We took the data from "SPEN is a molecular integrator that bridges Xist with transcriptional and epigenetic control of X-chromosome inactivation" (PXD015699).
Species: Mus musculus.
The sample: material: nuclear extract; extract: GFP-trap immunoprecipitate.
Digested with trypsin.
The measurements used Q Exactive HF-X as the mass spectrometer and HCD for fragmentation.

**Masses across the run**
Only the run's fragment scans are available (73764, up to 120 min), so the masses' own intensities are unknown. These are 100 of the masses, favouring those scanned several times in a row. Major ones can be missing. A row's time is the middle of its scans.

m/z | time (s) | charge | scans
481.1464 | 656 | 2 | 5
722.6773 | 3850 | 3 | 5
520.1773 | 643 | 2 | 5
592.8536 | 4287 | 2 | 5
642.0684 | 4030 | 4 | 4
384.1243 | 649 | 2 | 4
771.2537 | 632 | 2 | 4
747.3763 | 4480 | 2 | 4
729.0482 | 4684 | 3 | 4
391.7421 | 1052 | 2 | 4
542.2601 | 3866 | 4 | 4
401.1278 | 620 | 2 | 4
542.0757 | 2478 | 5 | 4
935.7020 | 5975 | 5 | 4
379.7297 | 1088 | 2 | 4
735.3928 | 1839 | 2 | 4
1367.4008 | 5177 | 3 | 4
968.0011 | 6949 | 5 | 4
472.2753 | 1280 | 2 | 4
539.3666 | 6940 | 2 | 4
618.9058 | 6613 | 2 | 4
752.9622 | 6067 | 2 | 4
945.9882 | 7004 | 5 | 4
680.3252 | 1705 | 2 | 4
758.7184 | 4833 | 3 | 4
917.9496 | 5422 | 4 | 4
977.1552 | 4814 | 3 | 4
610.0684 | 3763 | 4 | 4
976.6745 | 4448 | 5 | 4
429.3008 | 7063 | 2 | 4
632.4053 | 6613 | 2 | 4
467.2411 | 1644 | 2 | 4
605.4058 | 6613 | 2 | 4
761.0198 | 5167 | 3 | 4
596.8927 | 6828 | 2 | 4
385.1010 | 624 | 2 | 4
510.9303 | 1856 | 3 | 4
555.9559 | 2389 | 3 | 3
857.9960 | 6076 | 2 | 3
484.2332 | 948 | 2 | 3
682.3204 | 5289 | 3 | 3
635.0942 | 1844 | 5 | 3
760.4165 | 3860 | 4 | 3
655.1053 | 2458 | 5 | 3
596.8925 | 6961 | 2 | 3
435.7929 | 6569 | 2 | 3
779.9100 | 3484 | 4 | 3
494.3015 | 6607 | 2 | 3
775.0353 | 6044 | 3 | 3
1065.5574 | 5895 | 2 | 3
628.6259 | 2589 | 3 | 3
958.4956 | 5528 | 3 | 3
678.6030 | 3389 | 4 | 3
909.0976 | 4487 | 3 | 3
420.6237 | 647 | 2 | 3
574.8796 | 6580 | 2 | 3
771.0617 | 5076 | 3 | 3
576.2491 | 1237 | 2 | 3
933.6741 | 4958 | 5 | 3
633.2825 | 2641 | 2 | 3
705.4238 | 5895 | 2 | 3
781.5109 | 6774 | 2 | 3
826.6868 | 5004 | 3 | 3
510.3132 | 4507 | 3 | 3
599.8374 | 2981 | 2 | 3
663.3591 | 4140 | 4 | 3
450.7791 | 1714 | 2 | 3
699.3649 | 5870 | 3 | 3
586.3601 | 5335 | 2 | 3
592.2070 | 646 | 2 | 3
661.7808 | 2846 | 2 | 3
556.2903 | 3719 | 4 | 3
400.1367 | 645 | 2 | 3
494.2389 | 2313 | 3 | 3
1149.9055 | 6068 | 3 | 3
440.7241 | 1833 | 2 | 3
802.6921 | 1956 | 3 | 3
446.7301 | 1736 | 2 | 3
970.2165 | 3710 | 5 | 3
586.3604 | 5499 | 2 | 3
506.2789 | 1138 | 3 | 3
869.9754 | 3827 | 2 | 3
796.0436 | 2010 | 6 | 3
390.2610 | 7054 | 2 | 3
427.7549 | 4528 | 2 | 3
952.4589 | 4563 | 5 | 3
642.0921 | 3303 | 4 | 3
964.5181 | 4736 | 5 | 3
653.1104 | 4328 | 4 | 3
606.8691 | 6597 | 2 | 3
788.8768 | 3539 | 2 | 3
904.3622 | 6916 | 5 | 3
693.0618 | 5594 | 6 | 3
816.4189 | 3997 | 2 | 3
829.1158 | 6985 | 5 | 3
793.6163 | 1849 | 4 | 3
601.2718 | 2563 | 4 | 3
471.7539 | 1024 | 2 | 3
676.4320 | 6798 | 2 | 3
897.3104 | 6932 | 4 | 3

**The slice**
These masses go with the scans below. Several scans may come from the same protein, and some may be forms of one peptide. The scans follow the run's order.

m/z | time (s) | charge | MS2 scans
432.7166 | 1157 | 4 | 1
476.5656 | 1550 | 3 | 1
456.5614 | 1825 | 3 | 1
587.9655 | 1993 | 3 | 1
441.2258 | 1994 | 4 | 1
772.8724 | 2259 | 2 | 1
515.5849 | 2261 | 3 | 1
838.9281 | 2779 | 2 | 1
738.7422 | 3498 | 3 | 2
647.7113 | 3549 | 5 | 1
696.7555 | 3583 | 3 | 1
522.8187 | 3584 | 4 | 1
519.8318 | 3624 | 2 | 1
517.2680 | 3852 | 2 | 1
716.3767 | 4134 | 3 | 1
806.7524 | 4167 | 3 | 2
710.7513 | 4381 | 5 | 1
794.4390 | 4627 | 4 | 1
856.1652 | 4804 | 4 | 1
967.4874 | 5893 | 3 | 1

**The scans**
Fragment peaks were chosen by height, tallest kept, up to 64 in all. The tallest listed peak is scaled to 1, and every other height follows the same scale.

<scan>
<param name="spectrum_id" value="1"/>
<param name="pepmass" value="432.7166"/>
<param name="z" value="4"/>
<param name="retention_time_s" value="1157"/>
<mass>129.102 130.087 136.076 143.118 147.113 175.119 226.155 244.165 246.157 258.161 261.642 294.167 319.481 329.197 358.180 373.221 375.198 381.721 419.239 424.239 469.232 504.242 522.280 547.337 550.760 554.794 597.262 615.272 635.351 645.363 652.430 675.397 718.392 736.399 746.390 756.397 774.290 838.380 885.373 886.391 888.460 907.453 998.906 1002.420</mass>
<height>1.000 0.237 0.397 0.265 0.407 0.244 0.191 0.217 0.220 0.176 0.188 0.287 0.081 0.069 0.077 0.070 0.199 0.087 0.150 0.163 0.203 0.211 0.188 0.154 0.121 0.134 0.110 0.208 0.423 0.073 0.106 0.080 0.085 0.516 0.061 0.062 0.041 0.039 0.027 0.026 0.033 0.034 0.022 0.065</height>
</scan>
Peak labels: nothing assigned
Proposed peptide: unknown

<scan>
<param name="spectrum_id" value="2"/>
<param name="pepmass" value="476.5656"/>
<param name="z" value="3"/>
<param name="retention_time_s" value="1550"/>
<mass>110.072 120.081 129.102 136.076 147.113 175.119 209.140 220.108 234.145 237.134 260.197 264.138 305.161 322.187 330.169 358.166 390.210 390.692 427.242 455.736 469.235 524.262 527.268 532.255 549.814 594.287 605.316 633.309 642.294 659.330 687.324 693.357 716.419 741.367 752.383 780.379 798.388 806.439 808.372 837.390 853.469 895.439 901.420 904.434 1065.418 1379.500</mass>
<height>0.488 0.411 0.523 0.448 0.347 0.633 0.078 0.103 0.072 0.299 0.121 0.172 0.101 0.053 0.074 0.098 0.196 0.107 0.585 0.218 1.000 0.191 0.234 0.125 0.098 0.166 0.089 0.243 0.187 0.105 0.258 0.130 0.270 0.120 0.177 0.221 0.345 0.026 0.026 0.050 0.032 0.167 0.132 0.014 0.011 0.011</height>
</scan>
Peak labels:
110.072: imm(H)
120.081: imm(F)
136.076: imm(Y)
175.119: y1
264.138: y4^2
390.210: y3
524.262: b4
527.268: y4
642.294: y5
659.330: a5
687.324: b5
741.367: y6
901.420: b7
904.434: y7
Proposed peptide: GRFYYVDHNTR (0.99)

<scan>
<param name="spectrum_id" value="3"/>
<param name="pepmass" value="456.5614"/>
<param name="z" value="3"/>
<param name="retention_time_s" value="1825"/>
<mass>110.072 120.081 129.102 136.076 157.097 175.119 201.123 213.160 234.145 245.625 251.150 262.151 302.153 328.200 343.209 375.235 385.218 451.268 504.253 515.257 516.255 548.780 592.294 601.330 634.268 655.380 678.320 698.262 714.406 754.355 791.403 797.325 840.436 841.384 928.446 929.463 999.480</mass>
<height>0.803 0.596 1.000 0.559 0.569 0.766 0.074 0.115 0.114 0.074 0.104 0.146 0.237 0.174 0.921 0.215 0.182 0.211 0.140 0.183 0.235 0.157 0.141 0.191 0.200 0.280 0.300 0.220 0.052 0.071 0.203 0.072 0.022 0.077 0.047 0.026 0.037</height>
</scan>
Peak labels:
110.072: imm(H)
136.076: imm(Y)
157.097: a2
175.119: y1
251.150: internal HL
343.209: y3
515.257: y5
548.780: y10^2
592.294: y11^2
678.320: y6
791.403: y7
Proposed peptide: SPSPAHLYGDPAR (0.99)

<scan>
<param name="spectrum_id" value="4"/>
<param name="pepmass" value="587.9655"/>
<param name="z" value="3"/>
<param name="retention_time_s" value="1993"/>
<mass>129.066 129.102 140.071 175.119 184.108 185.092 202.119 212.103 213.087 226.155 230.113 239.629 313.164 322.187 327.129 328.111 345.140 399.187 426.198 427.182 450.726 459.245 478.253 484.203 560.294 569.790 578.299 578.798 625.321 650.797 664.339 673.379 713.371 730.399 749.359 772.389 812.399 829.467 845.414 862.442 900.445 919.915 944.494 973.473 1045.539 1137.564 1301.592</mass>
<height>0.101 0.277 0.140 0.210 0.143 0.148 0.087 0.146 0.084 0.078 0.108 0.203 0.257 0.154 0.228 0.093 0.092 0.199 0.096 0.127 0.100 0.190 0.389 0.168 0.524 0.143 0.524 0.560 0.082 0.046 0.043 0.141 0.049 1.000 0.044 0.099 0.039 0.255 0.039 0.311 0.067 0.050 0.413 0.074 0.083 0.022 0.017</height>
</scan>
Peak labels:
129.102: y1-H2O
239.629: b4^2
313.164: b5^2
450.726: b7^2
478.253: b4
625.321: b5
664.339: y5
772.389: b6
845.414: y7-NH3
862.442: y7
900.445: b7
973.473: y8-NH3
1137.564: y9
Proposed peptide: RSPHFFQPTNQQFK (0.90)
Probably co-isolated: QTDVGITHFR [z=2] - y1 175.119, b2 230.113, y2 322.187, b3 345.140, y3 459.245, y4 560.294, y5 673.379, y6 730.399, y7 829.467, y8 944.494, y9 1045.539

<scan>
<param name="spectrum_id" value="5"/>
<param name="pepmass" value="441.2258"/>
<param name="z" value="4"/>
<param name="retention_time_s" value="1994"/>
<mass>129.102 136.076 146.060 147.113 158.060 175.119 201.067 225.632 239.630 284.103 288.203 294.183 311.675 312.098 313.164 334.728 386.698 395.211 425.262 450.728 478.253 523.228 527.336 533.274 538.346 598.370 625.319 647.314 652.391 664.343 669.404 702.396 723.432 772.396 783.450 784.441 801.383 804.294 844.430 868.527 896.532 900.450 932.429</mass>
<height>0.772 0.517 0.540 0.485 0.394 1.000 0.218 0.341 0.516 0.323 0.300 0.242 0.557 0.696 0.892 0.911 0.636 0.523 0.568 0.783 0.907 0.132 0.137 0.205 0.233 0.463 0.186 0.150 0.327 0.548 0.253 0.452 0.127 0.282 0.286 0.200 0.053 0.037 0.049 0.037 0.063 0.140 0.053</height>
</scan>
Same neutral mass as scan 4, at another charge and at about the same time. Recurring here: that scan's b4, b4^2, b5, b5^2, b6, b7, b7^2 and y5.
Peak labels:
129.102: y1-H2O
147.113: y1
239.630: b4^2
294.183: y2
313.164: b5^2
386.698: b6^2
450.728: b7^2
478.253: b4
533.274: y4-NH3
625.319: b5
647.314: y5-NH3
664.343: y5
772.396: b6
844.430: y7-H2O
900.450: b7
Proposed peptide: RSPHFFQPTNQQFK (0.99)
Probably co-isolated: VRAISAANLHLR [z=3] - y1 175.119, y2 288.203, y3 425.262, y4 538.346, b6 598.370, y5 652.391, b7 669.404, y6 723.432, b8 783.450, b9 896.532

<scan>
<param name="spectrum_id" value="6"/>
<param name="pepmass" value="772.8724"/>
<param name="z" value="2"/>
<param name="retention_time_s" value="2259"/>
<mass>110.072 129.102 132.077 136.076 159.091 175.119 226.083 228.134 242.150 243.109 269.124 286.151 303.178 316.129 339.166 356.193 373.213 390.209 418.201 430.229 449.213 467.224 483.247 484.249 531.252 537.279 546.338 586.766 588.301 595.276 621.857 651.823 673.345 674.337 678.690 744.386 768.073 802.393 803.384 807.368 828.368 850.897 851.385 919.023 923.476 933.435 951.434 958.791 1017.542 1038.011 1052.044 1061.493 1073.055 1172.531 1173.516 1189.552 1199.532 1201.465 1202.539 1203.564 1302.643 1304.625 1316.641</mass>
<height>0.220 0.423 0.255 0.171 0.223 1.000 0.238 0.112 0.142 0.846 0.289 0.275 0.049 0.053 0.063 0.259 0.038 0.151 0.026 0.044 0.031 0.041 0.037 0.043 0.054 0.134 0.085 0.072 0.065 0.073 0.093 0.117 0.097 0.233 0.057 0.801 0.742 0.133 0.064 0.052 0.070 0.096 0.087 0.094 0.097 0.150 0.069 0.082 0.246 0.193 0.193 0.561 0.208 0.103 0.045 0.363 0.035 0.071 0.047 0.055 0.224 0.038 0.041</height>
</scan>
Peak labels:
110.072: imm(H)
175.119: y1
226.083: b2-NH3
242.150: internal QL
243.109: b2
286.151: y2-NH3
303.178: y2
339.166: b3-NH3
356.193: b3
390.209: y3
467.224: y7^2
484.249: b4
531.252: y9^2
537.279: y4
586.766: y10-NH3^2
595.276: y10^2
651.823: y11^2
674.337: y5
802.393: y6
933.435: y7
1061.493: y9
1172.531: y10-NH3
1189.552: y10
1302.643: y11
Proposed peptide: NQLQGAMQHFSQR (0.99)

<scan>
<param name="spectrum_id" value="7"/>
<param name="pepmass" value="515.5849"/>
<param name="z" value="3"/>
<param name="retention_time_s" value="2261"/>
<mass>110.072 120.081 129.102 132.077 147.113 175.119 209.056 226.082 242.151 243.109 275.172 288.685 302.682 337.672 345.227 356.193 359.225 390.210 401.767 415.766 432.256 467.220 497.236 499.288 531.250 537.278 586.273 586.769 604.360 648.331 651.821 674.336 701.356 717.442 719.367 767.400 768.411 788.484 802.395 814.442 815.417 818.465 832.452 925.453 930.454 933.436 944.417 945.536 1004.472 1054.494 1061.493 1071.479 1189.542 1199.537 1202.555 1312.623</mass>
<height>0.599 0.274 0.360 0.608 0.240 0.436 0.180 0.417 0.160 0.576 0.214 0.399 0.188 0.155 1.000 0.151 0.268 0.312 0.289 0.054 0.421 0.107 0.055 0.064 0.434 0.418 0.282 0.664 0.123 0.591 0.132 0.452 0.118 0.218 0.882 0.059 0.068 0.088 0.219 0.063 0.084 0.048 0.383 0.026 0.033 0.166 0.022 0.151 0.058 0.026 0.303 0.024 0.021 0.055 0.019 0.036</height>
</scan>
The same neutral mass as scan 6, in a different charge state and at about the same time. Recurring here: that scan's y5, y6, y7, y7^2, y9, y9^2, y10 and y11^2.
Peak labels:
110.072: imm(H)
120.081: imm(F)
175.119: y1
226.082: b2-NH3
242.151: internal QL
243.109: b2
337.672: y5^2
356.193: b3
390.210: y3
467.220: y7^2
531.250: y9^2
537.278: y4
586.273: y10-H2O^2
586.769: y10-NH3^2
651.821: y11^2
674.336: y5
802.395: y6
933.436: y7
1004.472: y8
1061.493: y9
1189.542: y10
Proposed peptide: NQLQGAMQHFSQR (0.99)

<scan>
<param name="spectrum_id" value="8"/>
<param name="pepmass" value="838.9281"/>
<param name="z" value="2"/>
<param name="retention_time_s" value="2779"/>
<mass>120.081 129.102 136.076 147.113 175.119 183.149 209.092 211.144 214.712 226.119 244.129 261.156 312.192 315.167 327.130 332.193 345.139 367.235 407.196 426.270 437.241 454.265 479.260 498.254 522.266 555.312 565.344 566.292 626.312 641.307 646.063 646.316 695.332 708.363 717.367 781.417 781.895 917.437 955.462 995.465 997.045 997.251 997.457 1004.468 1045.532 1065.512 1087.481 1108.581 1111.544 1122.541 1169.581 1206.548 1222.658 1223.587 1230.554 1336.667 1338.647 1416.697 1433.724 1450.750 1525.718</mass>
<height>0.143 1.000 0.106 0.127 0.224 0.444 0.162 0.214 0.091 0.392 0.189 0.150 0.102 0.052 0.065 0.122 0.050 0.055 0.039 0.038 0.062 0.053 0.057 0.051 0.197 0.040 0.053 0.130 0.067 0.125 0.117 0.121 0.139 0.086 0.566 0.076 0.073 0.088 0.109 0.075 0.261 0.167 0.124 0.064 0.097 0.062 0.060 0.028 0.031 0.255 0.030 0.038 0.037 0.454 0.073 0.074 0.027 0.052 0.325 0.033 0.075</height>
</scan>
Peak labels:
120.081: imm(F)
129.102: y1-H2O
147.113: y1
183.149: internal PI-CO
211.144: internal PI
226.119: b2-H2O
244.129: b2
261.156: y2
312.192: internal PIT
315.167: y3-NH3
332.193: y3
426.270: a4
437.241: b4-NH3
454.265: b4
479.260: y4
498.254: internal PITGE
555.312: b5
566.292: y5
626.312: internal PITGEQ
695.332: y6
708.363: y13-H2O^2
717.367: y13^2
781.417: y14^2
1065.512: y9
1122.541: y10
1206.548: y11-NH3
1223.587: y11
1336.667: y12
1416.697: b13
1433.724: y13
Proposed peptide: DKPITGEQIESFANK (0.99)

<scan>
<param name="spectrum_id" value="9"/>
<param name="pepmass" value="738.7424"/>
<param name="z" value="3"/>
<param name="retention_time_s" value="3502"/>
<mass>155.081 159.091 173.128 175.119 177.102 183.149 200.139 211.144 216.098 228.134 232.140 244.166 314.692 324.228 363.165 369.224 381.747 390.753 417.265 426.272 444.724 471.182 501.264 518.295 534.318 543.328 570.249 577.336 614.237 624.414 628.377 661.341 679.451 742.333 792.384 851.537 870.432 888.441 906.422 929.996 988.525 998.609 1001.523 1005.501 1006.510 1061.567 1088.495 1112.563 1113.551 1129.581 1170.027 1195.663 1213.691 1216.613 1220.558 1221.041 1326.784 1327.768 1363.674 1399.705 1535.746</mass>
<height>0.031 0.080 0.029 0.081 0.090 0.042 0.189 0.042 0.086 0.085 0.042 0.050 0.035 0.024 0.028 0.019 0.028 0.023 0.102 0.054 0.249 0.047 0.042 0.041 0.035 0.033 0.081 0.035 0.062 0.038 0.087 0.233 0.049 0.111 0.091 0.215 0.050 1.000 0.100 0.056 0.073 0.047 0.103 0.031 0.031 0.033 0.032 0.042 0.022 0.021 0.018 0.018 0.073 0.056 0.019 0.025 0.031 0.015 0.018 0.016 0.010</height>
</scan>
Peak labels:
155.081: internal PG
183.149: internal PL-CO
200.139: a2
211.144: internal PL
216.098: internal SQ
228.134: b2
324.228: internal PLL
363.165: internal FSQ
381.747: b7-H2O^2
390.753: b7^2
417.265: b8-H2O^2
426.272: b8^2
444.724: y8^2
501.264: y9^2
518.295: y4
534.318: b10-H2O^2
543.328: b10^2
614.237: internal PGSENE
679.451: b6
851.537: b8
870.432: y8-H2O
888.441: y8
929.996: y17^2
998.609: b9
1001.523: y9
1112.563: y10-NH3
1129.581: y10
1195.663: b11-H2O
1213.691: b11
1216.613: y11
1326.784: b12
1363.674: y12
1535.746: y14
Proposed peptide: NIKPLLTAFSQLPGSENEKK (0.99)

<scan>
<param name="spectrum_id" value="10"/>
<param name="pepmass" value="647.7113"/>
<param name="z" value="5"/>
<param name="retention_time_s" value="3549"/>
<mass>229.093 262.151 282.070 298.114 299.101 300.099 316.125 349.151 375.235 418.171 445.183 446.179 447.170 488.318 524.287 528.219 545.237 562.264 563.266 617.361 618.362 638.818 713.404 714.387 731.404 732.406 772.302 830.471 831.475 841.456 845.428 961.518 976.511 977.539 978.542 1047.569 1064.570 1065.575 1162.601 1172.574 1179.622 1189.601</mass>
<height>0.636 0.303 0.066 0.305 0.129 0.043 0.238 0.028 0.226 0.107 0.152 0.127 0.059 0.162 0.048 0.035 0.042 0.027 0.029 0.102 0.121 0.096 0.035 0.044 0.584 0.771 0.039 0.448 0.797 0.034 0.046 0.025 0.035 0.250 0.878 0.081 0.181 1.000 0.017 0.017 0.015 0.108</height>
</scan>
Peak labels: nothing assigned
Proposed peptide: unassigned

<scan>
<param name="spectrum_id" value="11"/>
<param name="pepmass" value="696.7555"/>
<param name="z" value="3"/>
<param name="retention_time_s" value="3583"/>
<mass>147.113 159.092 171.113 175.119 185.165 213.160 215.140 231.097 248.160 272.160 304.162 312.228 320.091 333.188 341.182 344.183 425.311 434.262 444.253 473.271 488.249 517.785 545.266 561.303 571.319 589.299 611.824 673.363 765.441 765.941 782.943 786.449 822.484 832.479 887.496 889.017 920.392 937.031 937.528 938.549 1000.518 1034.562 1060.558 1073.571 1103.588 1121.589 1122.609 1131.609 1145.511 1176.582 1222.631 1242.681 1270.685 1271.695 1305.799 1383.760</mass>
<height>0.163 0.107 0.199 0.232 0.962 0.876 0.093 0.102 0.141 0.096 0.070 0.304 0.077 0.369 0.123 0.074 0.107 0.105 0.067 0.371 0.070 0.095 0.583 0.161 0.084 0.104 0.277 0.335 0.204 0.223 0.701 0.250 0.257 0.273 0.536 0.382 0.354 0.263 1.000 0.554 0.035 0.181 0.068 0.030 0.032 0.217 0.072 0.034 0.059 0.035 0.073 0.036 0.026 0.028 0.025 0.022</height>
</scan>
Peak labels:
147.113: y1
185.165: a2
213.160: b2
248.160: y2
312.228: b3
425.311: b4
434.262: y4
571.319: y5
782.943: y14^2
832.479: y15^2
889.017: y16^2
938.549: y17^2
Proposed peptide: VLVLVPTRELGIQVHSVTK (0.90)

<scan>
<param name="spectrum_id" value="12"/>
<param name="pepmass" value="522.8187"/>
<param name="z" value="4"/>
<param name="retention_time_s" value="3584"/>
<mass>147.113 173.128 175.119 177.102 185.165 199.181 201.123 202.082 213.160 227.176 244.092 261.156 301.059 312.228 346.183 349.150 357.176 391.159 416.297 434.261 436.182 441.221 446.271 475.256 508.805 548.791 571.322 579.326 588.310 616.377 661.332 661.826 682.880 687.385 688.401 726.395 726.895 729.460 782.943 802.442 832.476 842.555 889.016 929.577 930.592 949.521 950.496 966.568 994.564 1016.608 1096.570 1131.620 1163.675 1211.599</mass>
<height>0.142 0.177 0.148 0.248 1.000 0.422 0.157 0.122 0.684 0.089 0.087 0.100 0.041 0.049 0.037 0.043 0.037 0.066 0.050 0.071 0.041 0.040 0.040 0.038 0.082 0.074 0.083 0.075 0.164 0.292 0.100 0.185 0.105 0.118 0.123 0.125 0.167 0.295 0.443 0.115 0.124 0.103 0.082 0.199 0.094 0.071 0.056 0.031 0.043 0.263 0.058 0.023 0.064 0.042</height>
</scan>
Same neutral mass as scan 11, in a different charge state and at about the same time. Recurring here: that scan's b2, b3, y1, y4, y5, y14^2, y15^2 and y16^2.
Peak labels:
147.113: y1
185.165: a2
213.160: b2
312.228: b3
434.261: y4
571.322: y5
782.943: y14^2
832.476: y15^2
889.016: y16^2
Proposed peptide: VLVLVPTRELGIQVHSVTK (0.90)
Probably co-isolated: ISSNFSSIIAEKLR [z=3] - y1 175.119, b2 201.123, y3 416.297, y5 616.377, y6 729.460, y8 929.577, y9 1016.608, y10 1163.675

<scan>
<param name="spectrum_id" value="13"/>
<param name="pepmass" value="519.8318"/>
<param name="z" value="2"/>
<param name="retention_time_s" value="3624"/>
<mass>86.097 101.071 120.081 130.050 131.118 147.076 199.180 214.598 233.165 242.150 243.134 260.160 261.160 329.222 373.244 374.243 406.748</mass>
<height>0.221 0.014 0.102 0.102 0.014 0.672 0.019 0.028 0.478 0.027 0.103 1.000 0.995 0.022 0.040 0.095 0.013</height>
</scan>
Peak labels: nothing assigned
Proposed peptide: unassigned

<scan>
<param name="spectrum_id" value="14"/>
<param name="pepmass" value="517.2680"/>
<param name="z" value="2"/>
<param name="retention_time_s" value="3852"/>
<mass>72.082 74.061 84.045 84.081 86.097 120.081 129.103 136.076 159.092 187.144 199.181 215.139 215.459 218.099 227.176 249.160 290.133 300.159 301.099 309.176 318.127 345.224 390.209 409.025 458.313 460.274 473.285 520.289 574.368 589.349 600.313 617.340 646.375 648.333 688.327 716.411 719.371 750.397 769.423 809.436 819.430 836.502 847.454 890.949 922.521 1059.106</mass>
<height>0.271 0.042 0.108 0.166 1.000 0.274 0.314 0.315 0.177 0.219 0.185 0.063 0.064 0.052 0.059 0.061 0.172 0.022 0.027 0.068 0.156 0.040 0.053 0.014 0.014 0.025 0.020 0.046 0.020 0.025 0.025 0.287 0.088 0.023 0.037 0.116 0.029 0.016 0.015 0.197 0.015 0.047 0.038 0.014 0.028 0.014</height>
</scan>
Peak labels:
72.082: imm(V)
74.061: imm(T)
120.081: imm(F)
159.092: imm(W)
290.133: a2
309.176: y5^2
318.127: b2
520.289: y4
600.313: y5-NH3
617.340: y5
716.411: y6
847.454: y7
Proposed peptide: WMVPPTFR (0.99)

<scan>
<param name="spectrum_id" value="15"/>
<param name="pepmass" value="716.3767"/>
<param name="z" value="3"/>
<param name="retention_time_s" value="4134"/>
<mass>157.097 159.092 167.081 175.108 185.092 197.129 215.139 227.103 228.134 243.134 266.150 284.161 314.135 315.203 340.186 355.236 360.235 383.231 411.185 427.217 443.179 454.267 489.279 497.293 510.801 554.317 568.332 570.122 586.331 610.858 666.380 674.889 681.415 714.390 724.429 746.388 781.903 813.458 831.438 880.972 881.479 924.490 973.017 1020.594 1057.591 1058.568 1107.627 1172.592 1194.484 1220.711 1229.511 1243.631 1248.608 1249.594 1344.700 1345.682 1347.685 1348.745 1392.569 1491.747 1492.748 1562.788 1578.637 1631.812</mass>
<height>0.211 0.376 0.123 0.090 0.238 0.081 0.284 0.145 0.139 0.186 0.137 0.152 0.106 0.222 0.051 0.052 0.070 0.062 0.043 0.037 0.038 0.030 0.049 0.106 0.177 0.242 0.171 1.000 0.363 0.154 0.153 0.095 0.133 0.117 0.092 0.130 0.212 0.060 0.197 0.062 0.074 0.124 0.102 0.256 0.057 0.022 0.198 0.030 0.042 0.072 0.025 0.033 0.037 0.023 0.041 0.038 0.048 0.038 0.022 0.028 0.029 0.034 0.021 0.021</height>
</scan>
Peak labels:
175.108: a2
185.092: b2-H2O
266.150: internal PSV-H2O
284.161: internal PSV
315.203: y3
383.231: internal PSVV
454.267: internal PSVVA
746.388: y14^2
781.903: y15^2
831.438: y16^2
880.972: y17^2
881.479: y17^2 isotope
924.490: y18^2
973.017: y19^2
1057.591: y10
1172.592: y11
1243.631: y12
1344.700: y13
1491.747: y14
1492.748: y14 isotope
1562.788: y15
Proposed peptide: TTPSVVAFTADGERLVGMPAK (0.99)
Probably co-isolated: LEPSPESEAVEKDEDYWEVQISPELLAHGRK [z=5] - b2 243.134, b3 340.186, y3 360.235, b4 427.217, y4 497.293, y5 568.332, y6 681.415, y9 1020.594, y10 1107.627, y11 1220.711

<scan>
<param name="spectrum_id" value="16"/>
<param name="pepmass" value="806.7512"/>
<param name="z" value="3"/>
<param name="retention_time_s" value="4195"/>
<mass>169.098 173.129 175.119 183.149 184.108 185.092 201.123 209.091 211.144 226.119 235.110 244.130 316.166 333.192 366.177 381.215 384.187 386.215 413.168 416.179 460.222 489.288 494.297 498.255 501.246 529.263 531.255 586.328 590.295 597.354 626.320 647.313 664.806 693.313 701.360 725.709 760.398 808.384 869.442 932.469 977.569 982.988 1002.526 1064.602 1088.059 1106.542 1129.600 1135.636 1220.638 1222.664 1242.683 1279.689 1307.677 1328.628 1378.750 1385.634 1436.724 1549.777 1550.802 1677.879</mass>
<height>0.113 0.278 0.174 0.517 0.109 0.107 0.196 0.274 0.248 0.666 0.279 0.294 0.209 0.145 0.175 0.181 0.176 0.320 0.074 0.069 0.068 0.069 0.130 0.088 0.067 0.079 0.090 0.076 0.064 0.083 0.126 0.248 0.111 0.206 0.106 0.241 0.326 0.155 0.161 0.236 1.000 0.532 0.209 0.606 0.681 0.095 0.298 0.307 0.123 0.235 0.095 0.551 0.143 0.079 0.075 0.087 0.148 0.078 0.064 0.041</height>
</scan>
Compared with scan 8, this peptide measures about 741.39 Da heavier. The peaks in common include scan 8's b2. Moved by the same mass, divided by the ion's charge: that scan's y2 to 1002.526 (y8 here), y4 to 1220.638 (y10 here), y5 to 1307.677 (y11 here), y6 to 1436.724 (y12 here), y13^2 to 1088.059 (y19^2 here).
Peak labels:
226.119: b2-H2O
244.130: b2
316.166: y2-NH3
333.192: y2
416.179: internal TGEQ
498.255: internal PITGE
590.295: y4
626.320: internal PITGEQ
647.313: y5
725.709: y19^3
760.398: y6
869.442: b8
932.469: y16^2
982.988: y17^2
1002.526: y8
1088.059: y19^2
1220.638: y10
1307.677: y11
1328.628: b12-NH3
1436.724: y12
1549.777: y13
1677.879: y14
Proposed peptide: DKPITGEQIESFANKLGEQWK (0.99)

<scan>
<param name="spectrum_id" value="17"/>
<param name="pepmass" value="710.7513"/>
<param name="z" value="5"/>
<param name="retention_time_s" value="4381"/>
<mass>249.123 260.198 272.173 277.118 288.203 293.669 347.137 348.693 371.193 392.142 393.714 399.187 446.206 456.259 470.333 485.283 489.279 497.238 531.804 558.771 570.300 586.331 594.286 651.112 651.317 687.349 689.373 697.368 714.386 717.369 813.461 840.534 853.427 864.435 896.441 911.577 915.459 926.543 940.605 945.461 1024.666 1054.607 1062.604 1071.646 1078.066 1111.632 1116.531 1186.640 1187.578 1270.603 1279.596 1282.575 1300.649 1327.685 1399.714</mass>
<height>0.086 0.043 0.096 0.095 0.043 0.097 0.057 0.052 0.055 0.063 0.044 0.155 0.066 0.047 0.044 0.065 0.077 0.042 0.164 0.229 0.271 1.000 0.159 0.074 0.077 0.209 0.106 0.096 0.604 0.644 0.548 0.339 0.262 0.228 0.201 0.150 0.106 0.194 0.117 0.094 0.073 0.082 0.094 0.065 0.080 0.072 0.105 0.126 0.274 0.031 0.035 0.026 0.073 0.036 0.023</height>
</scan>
Peak labels:
260.198: y2
446.206: internal MNLS
456.259: b5
470.333: y4
497.238: b10^2
570.300: b7
689.373: a8
717.369: b8
864.435: b9
940.605: y8
1054.607: y9-NH3
1071.646: y9
1078.066: y18^2
1270.603: y22-NH3^2
Proposed peptide: KGQAAGGFFEDASEYDKSLSFQDMNLSRPLLK (0.90)

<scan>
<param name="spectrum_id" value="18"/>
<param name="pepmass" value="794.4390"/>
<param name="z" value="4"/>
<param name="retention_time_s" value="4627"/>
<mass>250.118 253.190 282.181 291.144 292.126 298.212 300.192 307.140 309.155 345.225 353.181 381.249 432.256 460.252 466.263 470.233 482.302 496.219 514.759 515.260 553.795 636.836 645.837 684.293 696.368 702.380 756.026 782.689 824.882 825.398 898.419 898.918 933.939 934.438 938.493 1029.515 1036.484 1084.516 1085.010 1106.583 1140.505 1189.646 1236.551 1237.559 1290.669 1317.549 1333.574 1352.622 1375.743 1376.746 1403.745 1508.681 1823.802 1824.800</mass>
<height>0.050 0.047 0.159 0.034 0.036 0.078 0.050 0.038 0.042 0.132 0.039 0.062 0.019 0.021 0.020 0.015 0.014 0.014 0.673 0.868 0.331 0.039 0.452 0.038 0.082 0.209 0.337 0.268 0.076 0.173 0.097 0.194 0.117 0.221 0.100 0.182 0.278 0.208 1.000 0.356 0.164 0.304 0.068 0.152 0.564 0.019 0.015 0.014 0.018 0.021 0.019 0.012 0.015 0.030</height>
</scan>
Peak labels: nothing assigned
Proposed peptide: no reliable match
Seems to contain ions of: LALPSPALEYTLGSR [z=2] - b3 298.212, y4 432.256, y6 696.368, y8 938.493, y10 1106.583, y12 1290.669, y13 1403.745

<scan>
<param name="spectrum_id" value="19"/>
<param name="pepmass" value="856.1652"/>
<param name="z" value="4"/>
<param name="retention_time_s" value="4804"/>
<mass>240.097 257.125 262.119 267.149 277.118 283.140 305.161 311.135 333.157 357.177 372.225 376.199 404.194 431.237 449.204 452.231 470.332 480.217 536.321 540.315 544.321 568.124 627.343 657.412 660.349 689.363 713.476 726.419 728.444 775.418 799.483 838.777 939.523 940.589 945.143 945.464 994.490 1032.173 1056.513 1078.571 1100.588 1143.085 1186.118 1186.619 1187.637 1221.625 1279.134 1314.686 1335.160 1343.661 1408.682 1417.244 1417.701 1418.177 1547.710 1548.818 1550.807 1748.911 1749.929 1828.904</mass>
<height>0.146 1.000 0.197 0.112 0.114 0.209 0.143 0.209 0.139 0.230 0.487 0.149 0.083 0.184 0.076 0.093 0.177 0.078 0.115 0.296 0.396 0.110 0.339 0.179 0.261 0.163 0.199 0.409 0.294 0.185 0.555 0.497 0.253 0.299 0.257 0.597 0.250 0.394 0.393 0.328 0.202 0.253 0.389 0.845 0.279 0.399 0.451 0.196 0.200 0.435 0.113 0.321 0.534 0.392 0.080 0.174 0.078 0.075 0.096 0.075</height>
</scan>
Peak labels:
240.097: b3-NH3
257.125: b3
262.119: internal GGF
311.135: b4-NH3
333.157: internal AGGF
470.332: y4
536.321: y9^2
713.476: y6
940.589: y8
945.143: y24^3
1032.173: y27^3
1186.118: y20^2
1186.619: y20^2 isotope
1221.625: y21^2
1279.134: y22^2
1335.160: y23-NH3^2
1343.661: y23^2
1408.682: y24-NH3^2
1548.818: y13
1748.911: y15
Proposed peptide: GQAAGGFFEDASEYDKSLSFQDMNLSRPLLK (0.90)

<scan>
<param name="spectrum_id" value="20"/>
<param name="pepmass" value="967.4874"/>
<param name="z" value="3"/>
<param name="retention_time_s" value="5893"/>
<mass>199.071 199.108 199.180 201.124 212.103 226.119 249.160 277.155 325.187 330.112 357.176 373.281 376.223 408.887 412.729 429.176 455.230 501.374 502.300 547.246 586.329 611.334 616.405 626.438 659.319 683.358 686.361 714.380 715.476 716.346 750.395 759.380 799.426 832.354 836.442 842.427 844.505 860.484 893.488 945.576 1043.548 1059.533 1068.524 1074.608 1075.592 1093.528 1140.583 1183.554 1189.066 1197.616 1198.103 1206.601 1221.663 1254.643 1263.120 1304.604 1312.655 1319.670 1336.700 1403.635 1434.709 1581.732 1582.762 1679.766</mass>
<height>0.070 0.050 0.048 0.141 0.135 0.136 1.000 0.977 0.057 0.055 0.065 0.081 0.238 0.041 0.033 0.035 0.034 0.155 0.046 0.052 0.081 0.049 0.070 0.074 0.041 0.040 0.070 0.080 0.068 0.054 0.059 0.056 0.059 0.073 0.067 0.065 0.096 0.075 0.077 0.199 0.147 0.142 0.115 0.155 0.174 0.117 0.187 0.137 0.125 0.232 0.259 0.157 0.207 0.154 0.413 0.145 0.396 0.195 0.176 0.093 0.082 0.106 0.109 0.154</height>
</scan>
Peak labels:
249.160: a2
277.155: b2
373.281: y3
376.223: b3
501.374: y4
547.246: b9^2
611.334: y10^2
616.405: y5
715.476: y6
844.505: y7
945.576: y8
1074.608: y9
1189.066: y20-NH3^2
1197.616: y20^2
1206.601: b10
1221.663: y10
1263.120: y21^2
1312.655: y22^2
1319.670: b11
1336.700: y11
1679.766: b14
Proposed peptide: YLVMDEADRILNMDFETEVDKILK (0.99)

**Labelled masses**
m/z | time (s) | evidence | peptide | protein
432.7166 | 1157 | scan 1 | unlabelled | -
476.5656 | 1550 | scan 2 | GRFYYVDHNTR | Wwp2
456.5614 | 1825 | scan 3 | SPSPAHLYGDPAR | Tcf7l1
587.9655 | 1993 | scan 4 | RSPHFFQPTNQQFK | Thoc1
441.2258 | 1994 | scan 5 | RSPHFFQPTNQQFK | Thoc1
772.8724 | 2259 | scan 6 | NQLQGAMQHFSQR | Wwp2
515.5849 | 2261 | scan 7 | NQLQGAMQHFSQR | Wwp2
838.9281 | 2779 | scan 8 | DKPITGEQIESFANK | Thoc1
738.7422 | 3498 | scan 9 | NIKPLLTAFSQLPGSENEKK | Thoc1
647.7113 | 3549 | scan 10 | unlabelled | -
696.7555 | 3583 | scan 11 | VLVLVPTRELGIQVHSVTK | Ddx27
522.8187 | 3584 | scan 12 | VLVLVPTRELGIQVHSVTK | Ddx27
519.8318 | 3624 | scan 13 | unlabelled | -
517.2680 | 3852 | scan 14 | WMVPPTFR | Tcf7l1
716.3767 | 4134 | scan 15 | TTPSVVAFTADGERLVGMPAK | Hspa9
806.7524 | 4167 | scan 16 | DKPITGEQIESFANKLGEQWK | Thoc1
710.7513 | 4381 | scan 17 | KGQAAGGFFEDASEYDKSLSFQDMNLSRPLLK | Ddx27
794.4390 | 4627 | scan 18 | unlabelled | -
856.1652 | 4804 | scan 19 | GQAAGGFFEDASEYDKSLSFQDMNLSRPLLK | Ddx27
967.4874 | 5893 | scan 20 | YLVMDEADRILNMDFETEVDKILK | Ddx47

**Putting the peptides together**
- Scans 2, 6 and 7: 2 peptides of NEDD4-like E3 ubiquitin-protein ligase WWP2 (Wwp2, Q9DBH0). These scans cover residues 344-354 and 377-389 of its 870 residues.
- Scans 3 and 14: 2 peptides of Transcription factor 3 (Tcf7l1, A1A549). These scans cover residues 167-187 of its 599 residues.
- Scans 4, 5, 8, 9 and 16: 4 peptides of THO complex subunit 1 (Thoc1, Q8R3N6). These scans cover residues 29-48, 503-516 and 566-586 of its 657 residues.
- Scans 11, 12, 17 and 19: 3 peptides of Probable ATP-dependent RNA helicase DDX27 (Ddx27, Q921N6). These scans cover residues 166-197 and 258-276 of its 760 residues.